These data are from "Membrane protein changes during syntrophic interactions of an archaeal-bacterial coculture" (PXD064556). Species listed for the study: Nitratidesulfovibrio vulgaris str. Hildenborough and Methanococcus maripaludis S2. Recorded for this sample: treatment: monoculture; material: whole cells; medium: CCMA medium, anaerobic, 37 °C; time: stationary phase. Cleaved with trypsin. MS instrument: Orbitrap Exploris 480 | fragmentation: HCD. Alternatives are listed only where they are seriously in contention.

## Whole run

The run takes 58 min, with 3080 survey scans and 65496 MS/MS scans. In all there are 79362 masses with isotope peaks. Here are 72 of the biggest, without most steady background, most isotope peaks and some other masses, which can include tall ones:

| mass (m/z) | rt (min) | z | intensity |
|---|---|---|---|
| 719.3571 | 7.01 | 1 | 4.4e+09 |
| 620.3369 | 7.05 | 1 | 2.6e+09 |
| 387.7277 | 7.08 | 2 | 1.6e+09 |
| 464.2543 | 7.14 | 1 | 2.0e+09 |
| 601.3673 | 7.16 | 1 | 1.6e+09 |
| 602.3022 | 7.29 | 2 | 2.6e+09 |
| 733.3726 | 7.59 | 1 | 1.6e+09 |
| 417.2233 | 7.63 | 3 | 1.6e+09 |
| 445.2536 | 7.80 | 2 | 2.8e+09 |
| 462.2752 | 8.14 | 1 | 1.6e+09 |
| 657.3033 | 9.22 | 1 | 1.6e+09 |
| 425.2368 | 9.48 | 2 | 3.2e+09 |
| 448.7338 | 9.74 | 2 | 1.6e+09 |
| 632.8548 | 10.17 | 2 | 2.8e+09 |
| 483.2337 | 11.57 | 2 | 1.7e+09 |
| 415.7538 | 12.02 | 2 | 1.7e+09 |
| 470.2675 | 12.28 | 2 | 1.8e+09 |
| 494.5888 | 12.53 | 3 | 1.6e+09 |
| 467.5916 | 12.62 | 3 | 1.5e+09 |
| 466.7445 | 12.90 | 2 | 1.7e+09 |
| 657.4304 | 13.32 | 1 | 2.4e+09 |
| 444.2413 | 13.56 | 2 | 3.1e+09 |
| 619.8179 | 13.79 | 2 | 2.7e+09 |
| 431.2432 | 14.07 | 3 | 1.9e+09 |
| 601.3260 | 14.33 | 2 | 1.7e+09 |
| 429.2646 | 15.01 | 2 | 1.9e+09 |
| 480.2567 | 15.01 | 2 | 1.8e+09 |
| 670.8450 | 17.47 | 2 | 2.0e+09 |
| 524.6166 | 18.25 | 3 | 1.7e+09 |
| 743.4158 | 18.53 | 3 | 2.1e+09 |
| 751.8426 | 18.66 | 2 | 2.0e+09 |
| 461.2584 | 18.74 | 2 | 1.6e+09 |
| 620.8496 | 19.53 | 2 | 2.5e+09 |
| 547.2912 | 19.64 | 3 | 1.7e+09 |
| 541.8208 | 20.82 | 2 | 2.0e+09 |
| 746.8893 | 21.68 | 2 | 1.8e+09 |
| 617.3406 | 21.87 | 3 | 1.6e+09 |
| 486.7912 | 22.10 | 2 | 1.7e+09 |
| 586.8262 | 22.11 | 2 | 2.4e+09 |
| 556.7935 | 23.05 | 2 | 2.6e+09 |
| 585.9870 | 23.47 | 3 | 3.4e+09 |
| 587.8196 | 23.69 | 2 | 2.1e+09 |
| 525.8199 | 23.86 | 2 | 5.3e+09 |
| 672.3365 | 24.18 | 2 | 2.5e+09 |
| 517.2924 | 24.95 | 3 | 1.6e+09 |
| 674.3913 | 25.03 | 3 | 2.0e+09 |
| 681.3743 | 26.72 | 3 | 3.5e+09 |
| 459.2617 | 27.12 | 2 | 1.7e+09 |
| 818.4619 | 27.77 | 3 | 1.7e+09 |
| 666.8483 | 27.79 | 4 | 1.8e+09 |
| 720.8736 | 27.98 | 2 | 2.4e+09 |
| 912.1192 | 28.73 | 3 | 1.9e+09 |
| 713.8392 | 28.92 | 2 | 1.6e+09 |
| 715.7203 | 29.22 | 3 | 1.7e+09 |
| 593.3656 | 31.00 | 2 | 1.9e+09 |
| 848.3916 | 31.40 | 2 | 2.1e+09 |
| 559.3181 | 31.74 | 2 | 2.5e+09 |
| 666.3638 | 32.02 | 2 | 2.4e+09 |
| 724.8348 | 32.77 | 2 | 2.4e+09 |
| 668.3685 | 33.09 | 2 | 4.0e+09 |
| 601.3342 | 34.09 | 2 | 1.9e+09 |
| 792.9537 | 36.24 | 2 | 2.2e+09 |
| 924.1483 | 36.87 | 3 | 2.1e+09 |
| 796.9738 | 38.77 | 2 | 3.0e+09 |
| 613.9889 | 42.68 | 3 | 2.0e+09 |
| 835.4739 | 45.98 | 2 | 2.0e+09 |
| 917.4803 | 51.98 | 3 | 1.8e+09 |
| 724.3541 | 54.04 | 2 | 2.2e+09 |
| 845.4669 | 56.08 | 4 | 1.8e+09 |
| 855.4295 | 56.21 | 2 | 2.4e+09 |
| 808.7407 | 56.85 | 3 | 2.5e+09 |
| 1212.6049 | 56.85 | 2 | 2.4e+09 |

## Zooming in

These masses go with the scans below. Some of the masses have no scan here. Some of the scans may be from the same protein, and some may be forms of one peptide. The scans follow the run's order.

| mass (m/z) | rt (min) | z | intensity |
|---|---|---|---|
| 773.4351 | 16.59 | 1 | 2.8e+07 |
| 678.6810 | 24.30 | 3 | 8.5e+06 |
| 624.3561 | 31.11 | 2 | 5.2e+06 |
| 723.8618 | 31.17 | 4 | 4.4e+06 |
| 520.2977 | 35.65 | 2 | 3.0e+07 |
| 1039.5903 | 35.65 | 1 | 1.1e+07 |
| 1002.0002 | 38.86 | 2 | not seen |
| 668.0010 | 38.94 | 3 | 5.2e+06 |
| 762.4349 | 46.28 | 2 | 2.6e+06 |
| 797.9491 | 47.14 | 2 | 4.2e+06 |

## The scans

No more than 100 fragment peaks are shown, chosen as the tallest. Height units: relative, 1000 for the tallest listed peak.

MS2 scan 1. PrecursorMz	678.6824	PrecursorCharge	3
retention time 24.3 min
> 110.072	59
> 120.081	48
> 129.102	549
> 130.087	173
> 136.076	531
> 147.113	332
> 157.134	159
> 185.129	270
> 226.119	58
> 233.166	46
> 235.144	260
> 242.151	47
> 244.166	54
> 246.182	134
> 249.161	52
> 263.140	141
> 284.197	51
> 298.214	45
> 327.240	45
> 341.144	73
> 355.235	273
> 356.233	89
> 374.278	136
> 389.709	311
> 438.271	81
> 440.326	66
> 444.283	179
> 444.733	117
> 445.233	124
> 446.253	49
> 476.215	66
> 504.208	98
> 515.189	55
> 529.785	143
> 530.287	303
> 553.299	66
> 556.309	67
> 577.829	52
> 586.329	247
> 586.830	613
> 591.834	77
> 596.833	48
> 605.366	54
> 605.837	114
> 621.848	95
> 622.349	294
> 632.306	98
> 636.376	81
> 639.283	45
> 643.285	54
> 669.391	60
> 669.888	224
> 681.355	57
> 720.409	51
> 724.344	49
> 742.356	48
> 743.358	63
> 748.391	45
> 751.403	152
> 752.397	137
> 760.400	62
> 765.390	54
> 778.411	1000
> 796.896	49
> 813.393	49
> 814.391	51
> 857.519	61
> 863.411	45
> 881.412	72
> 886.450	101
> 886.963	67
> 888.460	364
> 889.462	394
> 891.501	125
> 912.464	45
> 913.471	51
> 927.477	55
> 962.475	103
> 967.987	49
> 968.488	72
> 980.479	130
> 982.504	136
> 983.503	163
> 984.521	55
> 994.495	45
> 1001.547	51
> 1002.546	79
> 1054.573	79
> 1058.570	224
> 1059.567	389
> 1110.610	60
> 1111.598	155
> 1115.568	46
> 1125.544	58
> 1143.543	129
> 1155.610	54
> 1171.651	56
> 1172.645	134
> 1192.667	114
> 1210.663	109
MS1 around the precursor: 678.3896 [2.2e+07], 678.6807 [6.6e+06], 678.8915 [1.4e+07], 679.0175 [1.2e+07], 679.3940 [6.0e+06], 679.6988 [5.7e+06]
What each peak is: y1-H2O at 129.10; y1-NH3 at 130.09; imm Y at 136.08; y1 at 147.11; a2 at 235.14; b2 at 263.14; internal-PQD at 341.14; y6^2+ at 389.71; y3 at 438.27; y7^2+ at 446.25; internal-PQDY at 504.21; y4 at 553.30; internal-PQDYK at 632.31; y5 at 681.36; b6 at 748.39; y6-H2O at 760.40; y12^2+ at 765.39; y6 at 778.41; y14^2+ at 886.45; y7 at 891.50; b8-H2O at 962.48; y15^2+ at 967.99; y15^2+ isotope at 968.49; b8 at 980.48; b9-H2O at 1125.54; b9 at 1143.54; y9 at 1155.61
First choice: VYLEKDMTYLPQDYKK (99%)
Probably co-isolated: LAIGIHDFDKVK/2 at m/z 678.39, with b2 at 185.13; y2 at 246.18; b3 at 298.21; b4 at 355.24; y3 at 374.28; y5 at 636.38; b7 at 720.41; y6 at 751.40; y7 at 888.46; b9 at 982.50; y8 at 1001.55; y9 at 1058.57; y10 at 1171.65

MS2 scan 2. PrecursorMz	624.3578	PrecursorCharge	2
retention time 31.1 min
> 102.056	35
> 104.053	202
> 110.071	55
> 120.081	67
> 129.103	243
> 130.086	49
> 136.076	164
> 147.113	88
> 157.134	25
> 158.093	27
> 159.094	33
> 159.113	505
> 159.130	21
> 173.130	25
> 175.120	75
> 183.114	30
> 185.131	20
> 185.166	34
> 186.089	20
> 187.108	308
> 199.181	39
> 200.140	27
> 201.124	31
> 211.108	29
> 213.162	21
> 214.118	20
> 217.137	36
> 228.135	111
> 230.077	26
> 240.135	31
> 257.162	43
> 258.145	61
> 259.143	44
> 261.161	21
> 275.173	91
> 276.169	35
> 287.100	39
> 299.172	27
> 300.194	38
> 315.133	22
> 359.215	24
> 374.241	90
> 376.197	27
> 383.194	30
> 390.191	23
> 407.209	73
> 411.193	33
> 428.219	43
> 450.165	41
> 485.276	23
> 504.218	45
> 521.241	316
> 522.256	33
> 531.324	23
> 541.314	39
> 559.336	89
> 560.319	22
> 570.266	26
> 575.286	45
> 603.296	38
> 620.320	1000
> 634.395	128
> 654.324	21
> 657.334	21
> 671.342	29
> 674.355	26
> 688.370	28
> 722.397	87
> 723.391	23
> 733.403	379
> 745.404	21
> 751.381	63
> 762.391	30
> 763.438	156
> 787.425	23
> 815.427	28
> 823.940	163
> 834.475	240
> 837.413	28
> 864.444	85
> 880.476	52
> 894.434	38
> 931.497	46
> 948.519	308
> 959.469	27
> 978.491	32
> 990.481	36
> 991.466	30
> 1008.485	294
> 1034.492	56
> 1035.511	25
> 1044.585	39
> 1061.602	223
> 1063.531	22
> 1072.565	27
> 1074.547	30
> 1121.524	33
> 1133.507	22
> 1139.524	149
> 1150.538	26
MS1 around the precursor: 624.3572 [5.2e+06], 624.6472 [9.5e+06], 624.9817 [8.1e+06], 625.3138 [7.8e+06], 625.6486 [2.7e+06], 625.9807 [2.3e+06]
What each peak is: imm E at 102.06; imm F at 120.08; y1-H2O at 129.10; y1-NH3 at 130.09; y1 at 147.11; a2 at 159.11; b2 at 187.11; y2-H2O at 257.16; y2-NH3 at 258.15; y2 at 275.17; internal-LNA at 299.17; b3 at 300.19; internal-NAE at 315.13; y3 at 374.24; internal-LNAE at 428.22; b5 at 485.28; y5 at 634.40; y6 at 763.44; y7 at 834.48; y8-NH3 at 931.50; y8 at 948.52; y9-NH3 at 1044.59; y9 at 1061.60
First choice: SVLNAELFVQK (99%)

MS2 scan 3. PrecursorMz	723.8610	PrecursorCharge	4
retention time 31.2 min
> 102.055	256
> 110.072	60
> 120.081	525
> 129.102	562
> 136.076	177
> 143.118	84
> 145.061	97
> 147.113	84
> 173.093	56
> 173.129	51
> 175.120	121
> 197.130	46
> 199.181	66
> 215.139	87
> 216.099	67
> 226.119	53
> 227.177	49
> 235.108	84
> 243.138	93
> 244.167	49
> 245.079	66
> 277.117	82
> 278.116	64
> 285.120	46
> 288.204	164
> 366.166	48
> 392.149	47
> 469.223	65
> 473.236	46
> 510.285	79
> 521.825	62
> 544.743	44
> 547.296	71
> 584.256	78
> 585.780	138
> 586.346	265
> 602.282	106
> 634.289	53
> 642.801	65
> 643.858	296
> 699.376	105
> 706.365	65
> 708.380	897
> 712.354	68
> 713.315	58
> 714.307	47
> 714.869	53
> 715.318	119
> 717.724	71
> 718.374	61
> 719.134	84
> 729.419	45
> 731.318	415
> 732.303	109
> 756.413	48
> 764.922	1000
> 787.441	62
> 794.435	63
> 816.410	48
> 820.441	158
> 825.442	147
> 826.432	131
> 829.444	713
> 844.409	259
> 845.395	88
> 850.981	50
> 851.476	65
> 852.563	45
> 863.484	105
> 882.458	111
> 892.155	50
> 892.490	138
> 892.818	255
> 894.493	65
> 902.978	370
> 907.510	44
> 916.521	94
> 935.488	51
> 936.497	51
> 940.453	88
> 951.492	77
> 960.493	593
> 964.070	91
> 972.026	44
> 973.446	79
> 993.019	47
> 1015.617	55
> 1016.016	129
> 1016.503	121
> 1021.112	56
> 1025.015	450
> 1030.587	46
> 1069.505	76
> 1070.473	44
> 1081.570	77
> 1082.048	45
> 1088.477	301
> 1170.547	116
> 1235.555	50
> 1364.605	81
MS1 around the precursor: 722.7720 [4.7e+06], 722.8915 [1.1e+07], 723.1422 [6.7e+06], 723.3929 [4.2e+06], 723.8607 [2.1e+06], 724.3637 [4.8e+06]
What each peak is: imm E at 102.06; imm F at 120.08; y1 at 175.12; b2-NH3 at 226.12; internal-ED at 245.08; internal-FE at 277.12; y2 at 288.20; b6^2+ at 366.17; internal-EDF at 392.15; b4 at 473.24; y12^3+ at 510.29; y8^2+ at 521.83; b9^2+ at 544.74; y9^2+ at 586.35; b5 at 602.28; y10^2+ at 643.86; y11-H2O^2+ at 699.38; y11^2+ at 708.38; b6-H2O at 713.32; b6 at 731.32; y12-NH3^2+ at 756.41; y12^2+ at 764.92; a7 at 816.41; y13-H2O^2+ at 820.44; y13^2+ at 829.44; b7 at 844.41; y14^2+ at 902.98; y15-H2O^2+ at 951.49; y15^2+ at 960.49; b8 at 973.45; y16-H2O^2+ at 1016.02; y16-NH3^2+ at 1016.50; y16^2+ at 1025.02; b9-H2O at 1070.47; b9 at 1088.48; b10 at 1235.56
First choice: NKTEEEIEDFEIEDEEIKRVELR (98%)

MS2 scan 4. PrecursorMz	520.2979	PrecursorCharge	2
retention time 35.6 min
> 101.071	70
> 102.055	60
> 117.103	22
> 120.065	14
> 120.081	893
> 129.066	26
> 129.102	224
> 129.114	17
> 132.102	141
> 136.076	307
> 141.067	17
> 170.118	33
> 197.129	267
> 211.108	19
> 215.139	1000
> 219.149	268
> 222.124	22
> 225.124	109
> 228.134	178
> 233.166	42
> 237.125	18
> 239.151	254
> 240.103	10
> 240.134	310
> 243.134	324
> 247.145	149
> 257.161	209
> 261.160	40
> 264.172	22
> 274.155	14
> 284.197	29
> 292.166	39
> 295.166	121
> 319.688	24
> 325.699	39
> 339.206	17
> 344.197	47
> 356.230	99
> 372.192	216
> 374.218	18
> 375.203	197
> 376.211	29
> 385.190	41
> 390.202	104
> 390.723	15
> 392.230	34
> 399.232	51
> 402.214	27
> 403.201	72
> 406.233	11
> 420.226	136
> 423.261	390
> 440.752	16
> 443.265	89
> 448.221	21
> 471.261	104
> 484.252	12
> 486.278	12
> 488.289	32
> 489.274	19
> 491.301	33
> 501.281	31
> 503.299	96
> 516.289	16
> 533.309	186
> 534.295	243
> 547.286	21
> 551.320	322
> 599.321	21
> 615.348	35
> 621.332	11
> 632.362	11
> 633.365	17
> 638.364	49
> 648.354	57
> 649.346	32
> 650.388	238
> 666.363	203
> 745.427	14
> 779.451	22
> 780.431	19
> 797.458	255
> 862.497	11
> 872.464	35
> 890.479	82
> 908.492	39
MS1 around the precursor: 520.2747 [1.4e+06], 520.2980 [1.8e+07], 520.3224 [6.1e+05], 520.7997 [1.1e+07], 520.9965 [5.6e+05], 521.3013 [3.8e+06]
What each peak is: imm Q at 101.07; a1 at 102.06; imm F at 120.08; y1 at 132.10; imm Y at 136.08; a2 at 215.14; internal-FV-CO at 219.15; b2-H2O at 225.12; internal-VQ at 228.13; internal-LF-CO at 233.17; b2 at 243.13; internal-FV at 247.15; internal-QK at 257.16; internal-LF at 261.16; internal-KY-CO at 264.17; internal-KY at 292.17; y2 at 295.17; y5^2+ at 325.70; internal-VQK at 356.23; b3-H2O at 372.19; internal-FVQ at 375.20; b3 at 390.20; y6-NH3^2+ at 390.72; y6^2+ at 399.23; y3-NH3 at 406.23; internal-QKY at 420.23; y3 at 423.26; b4-H2O at 471.26; internal-LFVQ at 488.29; b4 at 489.27; internal-FVQK at 503.30; y4-H2O at 533.31; y4-NH3 at 534.30; y4 at 551.32; b5-H2O at 599.32; y5-NH3 at 633.37; y5 at 650.39; b6 at 745.43; y6-NH3 at 780.43; y6 at 797.46; b7-H2O at 890.48; b7 at 908.49
First choice: ELFVQKYL (99%)

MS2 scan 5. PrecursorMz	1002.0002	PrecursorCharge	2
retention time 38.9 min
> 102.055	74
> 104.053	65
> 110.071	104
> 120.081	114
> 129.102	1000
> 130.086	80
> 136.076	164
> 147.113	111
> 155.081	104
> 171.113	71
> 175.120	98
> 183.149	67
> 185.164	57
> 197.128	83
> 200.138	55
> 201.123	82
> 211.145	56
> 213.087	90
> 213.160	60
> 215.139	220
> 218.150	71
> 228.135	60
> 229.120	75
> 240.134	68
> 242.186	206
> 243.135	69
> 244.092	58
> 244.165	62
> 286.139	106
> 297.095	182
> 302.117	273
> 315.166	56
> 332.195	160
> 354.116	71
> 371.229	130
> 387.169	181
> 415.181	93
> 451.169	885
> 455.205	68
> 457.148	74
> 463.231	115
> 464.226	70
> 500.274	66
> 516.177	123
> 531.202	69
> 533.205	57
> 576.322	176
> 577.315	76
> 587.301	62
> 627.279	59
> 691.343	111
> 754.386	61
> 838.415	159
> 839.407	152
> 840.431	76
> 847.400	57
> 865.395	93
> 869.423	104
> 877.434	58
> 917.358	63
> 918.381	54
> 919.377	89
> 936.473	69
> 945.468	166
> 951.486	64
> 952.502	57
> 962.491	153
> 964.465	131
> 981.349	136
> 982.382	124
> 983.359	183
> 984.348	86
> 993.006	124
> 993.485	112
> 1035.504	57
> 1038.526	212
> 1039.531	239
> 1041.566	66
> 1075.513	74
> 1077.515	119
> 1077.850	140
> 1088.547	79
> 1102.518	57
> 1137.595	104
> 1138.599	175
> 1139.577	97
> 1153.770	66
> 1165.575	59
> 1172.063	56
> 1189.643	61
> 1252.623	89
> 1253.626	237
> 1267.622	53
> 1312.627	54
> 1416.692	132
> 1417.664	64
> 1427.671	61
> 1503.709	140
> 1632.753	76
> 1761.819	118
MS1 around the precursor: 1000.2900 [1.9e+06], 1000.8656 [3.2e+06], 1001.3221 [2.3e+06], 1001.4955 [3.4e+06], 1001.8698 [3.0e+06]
What each peak is: imm E at 102.06; imm M at 104.05; imm F at 120.08; y1-H2O at 129.10; y1-NH3 at 130.09; imm Y at 136.08; y1 at 147.11; y2-H2O at 200.14; y2-NH3 at 201.12; y2 at 218.15; b2 at 242.19; y3-NH3 at 315.17; y3 at 332.20; b3 at 371.23; y4 at 463.23; b4 at 500.27; y5 at 576.32; b5 at 587.30; y6 at 691.34; y7 at 838.42; b7 at 865.40; a8 at 936.47; y8 at 951.49; b8 at 964.47; y9 at 1038.53; y9 isotope at 1039.53; y10 at 1137.60; y10 isotope at 1138.60; y11 at 1252.62; y11 isotope at 1253.63
First choice: LKEESYDVSIFDLMNAK isolated at M+1 (99%)

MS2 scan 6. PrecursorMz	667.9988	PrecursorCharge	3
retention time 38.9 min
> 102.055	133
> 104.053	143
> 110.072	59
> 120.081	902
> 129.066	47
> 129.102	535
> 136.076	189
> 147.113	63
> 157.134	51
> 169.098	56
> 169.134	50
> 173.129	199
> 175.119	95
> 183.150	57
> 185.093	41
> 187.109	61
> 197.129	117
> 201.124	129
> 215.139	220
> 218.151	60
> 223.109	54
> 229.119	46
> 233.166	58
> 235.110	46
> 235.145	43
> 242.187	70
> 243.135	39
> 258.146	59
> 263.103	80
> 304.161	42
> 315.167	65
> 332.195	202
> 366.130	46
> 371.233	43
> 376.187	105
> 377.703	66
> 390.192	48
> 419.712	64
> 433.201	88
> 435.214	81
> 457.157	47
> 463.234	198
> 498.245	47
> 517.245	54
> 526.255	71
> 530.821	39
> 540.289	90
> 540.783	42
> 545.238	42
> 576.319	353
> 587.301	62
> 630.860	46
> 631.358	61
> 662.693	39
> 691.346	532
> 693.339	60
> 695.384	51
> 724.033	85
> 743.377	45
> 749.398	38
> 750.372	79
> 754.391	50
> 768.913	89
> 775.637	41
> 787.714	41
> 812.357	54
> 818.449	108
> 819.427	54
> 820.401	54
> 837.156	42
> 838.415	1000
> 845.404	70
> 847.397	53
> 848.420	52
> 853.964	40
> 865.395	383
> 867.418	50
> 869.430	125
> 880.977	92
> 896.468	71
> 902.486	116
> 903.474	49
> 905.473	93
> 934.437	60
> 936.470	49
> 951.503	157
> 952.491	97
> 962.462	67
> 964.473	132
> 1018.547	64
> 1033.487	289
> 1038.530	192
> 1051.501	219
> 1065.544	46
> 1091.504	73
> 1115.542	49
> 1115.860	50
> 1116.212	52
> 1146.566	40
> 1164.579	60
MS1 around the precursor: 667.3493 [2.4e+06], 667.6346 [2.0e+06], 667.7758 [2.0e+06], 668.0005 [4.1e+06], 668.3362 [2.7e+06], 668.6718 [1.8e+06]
What each peak is: imm E at 102.06; imm M at 104.05; imm F at 120.08; y1-H2O at 129.10; imm Y at 136.08; y1 at 147.11; internal-VS-H2O at 169.10; internal-VS at 187.11; y2-NH3 at 201.12; y2 at 218.15; internal-DL at 229.12; internal-FD-CO at 235.11; b2 at 242.19; internal-KE at 258.15; internal-FD at 263.10; y3-NH3 at 315.17; y3 at 332.20; internal-SYD at 366.13; b3 at 371.23; internal-IFD at 376.19; y7^2+ at 419.71; b7^2+ at 433.20; y4 at 463.23; b9-H2O^2+ at 517.25; b9^2+ at 526.26; y5 at 576.32; b5 at 587.30; y6 at 691.35; b6 at 750.37; y7-H2O at 820.40; y7 at 838.42; b7-H2O at 847.40; b7 at 865.40; a8 at 936.47; y8 at 951.50; b8 at 964.47; b9-H2O at 1033.49; y9 at 1038.53; b9 at 1051.50; b10-H2O at 1146.57; b10 at 1164.58
First choice: LKEESYDVSIFDLMNAK (99%)

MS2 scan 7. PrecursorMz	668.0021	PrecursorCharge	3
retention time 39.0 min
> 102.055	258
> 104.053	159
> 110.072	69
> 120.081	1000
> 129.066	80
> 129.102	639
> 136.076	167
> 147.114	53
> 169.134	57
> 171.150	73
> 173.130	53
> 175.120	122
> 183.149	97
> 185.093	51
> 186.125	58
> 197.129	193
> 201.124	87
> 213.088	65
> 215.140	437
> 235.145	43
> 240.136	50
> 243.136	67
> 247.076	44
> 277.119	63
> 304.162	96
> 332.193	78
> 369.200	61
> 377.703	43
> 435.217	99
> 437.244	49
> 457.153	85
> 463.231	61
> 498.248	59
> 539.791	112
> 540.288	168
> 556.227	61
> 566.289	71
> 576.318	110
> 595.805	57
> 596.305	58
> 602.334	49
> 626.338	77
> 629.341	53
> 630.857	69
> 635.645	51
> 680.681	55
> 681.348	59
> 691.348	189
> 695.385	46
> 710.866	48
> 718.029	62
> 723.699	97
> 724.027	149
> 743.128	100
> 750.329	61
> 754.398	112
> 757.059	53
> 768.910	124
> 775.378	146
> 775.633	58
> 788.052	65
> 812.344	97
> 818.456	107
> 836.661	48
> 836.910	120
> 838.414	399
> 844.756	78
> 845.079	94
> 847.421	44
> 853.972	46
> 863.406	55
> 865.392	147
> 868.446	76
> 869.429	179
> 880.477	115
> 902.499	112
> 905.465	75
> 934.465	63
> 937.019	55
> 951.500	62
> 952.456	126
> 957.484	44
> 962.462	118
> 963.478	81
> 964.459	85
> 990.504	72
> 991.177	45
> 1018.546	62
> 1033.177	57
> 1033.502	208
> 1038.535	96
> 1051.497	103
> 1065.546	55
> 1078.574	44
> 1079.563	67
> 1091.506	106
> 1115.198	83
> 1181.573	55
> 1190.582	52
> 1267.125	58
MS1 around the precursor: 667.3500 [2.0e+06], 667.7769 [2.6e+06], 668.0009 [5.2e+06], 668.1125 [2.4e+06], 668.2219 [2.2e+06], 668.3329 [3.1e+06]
Same precursor as scan 6 and at about the same time. Recurring here: that scan's y1, y3, y4, y5, y6, y7, y8 and y9.
What each peak is: imm E at 102.06; imm M at 104.05; imm F at 120.08; y1-H2O at 129.10; imm Y at 136.08; y1 at 147.11; y2-NH3 at 201.12; y3 at 332.19; y4 at 463.23; y5 at 576.32; y6 at 691.35; y7 at 838.41; b7 at 865.39; y8-NH3 at 934.47; y8 at 951.50; b8 at 964.46; b9-H2O at 1033.50; y9 at 1038.54; b9 at 1051.50
First choice: LKEESYDVSIFDLMNAK (99%)

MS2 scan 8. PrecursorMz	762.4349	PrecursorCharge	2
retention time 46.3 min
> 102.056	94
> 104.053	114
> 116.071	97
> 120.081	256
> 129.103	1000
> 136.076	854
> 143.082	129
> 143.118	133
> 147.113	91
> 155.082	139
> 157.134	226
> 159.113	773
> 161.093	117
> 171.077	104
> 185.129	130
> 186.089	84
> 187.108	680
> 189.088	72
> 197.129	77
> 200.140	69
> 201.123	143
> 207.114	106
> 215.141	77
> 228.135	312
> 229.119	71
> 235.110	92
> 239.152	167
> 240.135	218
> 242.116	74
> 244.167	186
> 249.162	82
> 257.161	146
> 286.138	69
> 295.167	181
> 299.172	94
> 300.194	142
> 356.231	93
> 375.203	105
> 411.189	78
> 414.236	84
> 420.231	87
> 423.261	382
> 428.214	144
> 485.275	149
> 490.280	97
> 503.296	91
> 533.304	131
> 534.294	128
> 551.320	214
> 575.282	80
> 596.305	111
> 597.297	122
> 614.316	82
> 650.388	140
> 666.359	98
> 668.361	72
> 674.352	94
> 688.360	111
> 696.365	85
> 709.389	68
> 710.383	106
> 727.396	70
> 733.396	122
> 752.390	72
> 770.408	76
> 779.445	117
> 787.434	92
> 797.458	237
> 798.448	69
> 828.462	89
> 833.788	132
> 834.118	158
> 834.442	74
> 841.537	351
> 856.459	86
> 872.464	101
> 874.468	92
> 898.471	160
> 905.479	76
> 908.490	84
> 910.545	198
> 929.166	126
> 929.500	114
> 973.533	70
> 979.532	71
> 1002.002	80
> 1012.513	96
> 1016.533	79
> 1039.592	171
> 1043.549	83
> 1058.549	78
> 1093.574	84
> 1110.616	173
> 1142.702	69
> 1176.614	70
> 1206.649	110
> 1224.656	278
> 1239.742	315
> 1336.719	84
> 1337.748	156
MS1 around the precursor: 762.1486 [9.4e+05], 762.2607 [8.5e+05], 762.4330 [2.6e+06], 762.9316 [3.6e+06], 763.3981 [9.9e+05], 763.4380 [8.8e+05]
Compared with scan 2, this peptide measures about 276.15 Da heavier. Shared peaks include that scan's b2, b3 and b5. Shifted by that mass: scan 2's y1 to 423.26 (y3 here), y2 to 551.32 (y4 here), y3 to 650.39 (y5 here), y5 to 910.55 (y7 here), y6 to 1039.59 (y8 here).
What each peak is: imm E at 102.06; imm F at 120.08; imm Y at 136.08; a2 at 159.11; internal-NA at 186.09; b2 at 187.11; internal-LN-CO at 200.14; internal-LN at 228.14; internal-QK at 257.16; y2 at 295.17; internal-LNA at 299.17; b3 at 300.19; internal-VQK at 356.23; internal-FVQ at 375.20; b4 at 414.24; y3 at 423.26; internal-LNAE at 428.21; b5 at 485.28; internal-FVQK at 503.30; y4-NH3 at 534.29; y4 at 551.32; b6-H2O at 596.31; b6-NH3 at 597.30; b6 at 614.32; y5 at 650.39; b12-NH3^2+ at 688.36; b7-H2O at 709.39; b7-NH3 at 710.38; b7 at 727.40; y6 at 797.46; b8-H2O at 856.46; b8 at 874.47; y7 at 910.55; b9 at 973.53; y8 at 1039.59; y9 at 1110.62; y10-H2O at 1206.65; y10 at 1224.66; y11 at 1337.75
First choice: SVLNAELFVQKYL (99%)

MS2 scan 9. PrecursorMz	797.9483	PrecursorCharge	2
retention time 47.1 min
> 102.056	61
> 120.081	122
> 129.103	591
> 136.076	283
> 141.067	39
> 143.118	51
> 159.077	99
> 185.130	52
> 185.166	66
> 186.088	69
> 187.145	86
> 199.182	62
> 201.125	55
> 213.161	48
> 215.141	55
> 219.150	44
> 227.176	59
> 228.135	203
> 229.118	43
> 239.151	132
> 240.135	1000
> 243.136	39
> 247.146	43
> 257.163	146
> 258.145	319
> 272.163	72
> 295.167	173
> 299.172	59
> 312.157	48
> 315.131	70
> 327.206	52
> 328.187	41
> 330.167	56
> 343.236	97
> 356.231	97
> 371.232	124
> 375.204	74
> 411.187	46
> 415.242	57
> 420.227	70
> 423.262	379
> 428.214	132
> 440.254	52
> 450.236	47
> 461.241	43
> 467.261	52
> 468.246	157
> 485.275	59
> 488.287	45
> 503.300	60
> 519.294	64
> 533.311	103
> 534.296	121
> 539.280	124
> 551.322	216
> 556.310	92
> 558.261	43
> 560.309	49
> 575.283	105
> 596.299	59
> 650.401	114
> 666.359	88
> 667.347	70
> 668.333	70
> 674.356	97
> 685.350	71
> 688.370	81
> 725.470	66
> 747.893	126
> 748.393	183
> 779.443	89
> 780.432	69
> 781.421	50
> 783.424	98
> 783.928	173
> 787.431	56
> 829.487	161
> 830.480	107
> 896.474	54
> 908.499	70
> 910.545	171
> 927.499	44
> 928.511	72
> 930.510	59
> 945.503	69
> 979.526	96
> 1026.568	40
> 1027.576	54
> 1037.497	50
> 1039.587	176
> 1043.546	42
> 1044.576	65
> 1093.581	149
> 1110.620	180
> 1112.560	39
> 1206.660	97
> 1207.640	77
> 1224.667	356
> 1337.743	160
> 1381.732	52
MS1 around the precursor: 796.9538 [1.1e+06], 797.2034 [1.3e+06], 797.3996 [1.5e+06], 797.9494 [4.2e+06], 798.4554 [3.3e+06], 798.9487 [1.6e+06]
Against scan 8, this peptide measures about 71.03 Da heavier. Recurring here: that scan's y2, y3, y4, y7, y8, y9, y10 and y11. Moved by the same mass: that scan's b4 to 485.28 (b5 here), b5 to 556.31 (b6 here), b6 to 685.35 (b7 here), b8 to 945.50 (b9 here), b9 to 1044.58 (b10 here).
What each peak is: imm E at 102.06; imm F at 120.08; imm Y at 136.08; b2-H2O at 141.07; b2 at 159.08; internal-VL-CO at 185.17; internal-NA at 186.09; internal-VL at 213.16; internal-EL-CO at 215.14; internal-FV-CO at 219.15; internal-LN at 228.14; b3-H2O at 240.14; internal-EL at 243.14; internal-FV at 247.15; internal-QK at 257.16; b3 at 258.15; y2 at 295.17; internal-LNA at 299.17; internal-NAE at 315.13; internal-VLN at 327.21; a4 at 343.24; internal-VQK at 356.23; b4 at 371.23; internal-FVQ at 375.20; internal-QKY at 420.23; y3 at 423.26; internal-LNAE at 428.21; internal-AELF at 461.24; b5-H2O at 467.26; b5-NH3 at 468.25; b5 at 485.28; internal-LFVQ at 488.29; internal-FVQK at 503.30; internal-VQKY at 519.29; y4-H2O at 533.31; y4-NH3 at 534.30; b6-NH3 at 539.28; y4 at 551.32; b6 at 556.31; b7-H2O at 667.35; b7-NH3 at 668.33; b7 at 685.35; b8-H2O at 780.43; b8-NH3 at 781.42; y7 at 910.55; b9-H2O at 927.50; b9 at 945.50; b10-H2O at 1026.57; y8 at 1039.59; b10 at 1044.58; y9-NH3 at 1093.58; y9 at 1110.62; y10-H2O at 1206.66; y10-NH3 at 1207.64; y10 at 1224.67; y11 at 1337.74
First choice: ASVLNAELFVQKYL (99%)

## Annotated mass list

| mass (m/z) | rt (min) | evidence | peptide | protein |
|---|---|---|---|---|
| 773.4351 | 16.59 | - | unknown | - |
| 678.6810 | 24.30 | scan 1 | VYLEKDMTYLPQDYKK | MMP0665 |
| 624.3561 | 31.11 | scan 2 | SVLNAELFVQK | asd |
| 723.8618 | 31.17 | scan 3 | NKTEEEIEDFEIEDEEIKRVELR | MMP0665 |
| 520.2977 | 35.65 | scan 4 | ELFVQKYL | asd |
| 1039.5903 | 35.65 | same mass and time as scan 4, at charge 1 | ELFVQKYL | asd |
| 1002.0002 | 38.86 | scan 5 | LKEESYDVSIFDLMNAK isolated at M+1 | MMP0665 (or a close relative) |
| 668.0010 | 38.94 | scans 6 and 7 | LKEESYDVSIFDLMNAK | MMP0665 (or a close relative) |
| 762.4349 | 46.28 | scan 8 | SVLNAELFVQKYL | asd |
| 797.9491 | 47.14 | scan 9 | ASVLNAELFVQKYL | asd |

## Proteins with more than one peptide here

- Scans 1, 3, 5, 6 and 7: 3 peptides of UPF0305 protein MMP0665 (MMP0665, P60818). These scans cover residues 10-42 and 61-83 of its 162 residues. 1 of the peptides could also come from a close relative.
- Scans 2, 4, 8 and 9: 4 peptides of Aspartate-semialdehyde dehydrogenase (asd, Q6LXG0). These scans cover residues 335-348 of its 348 residues.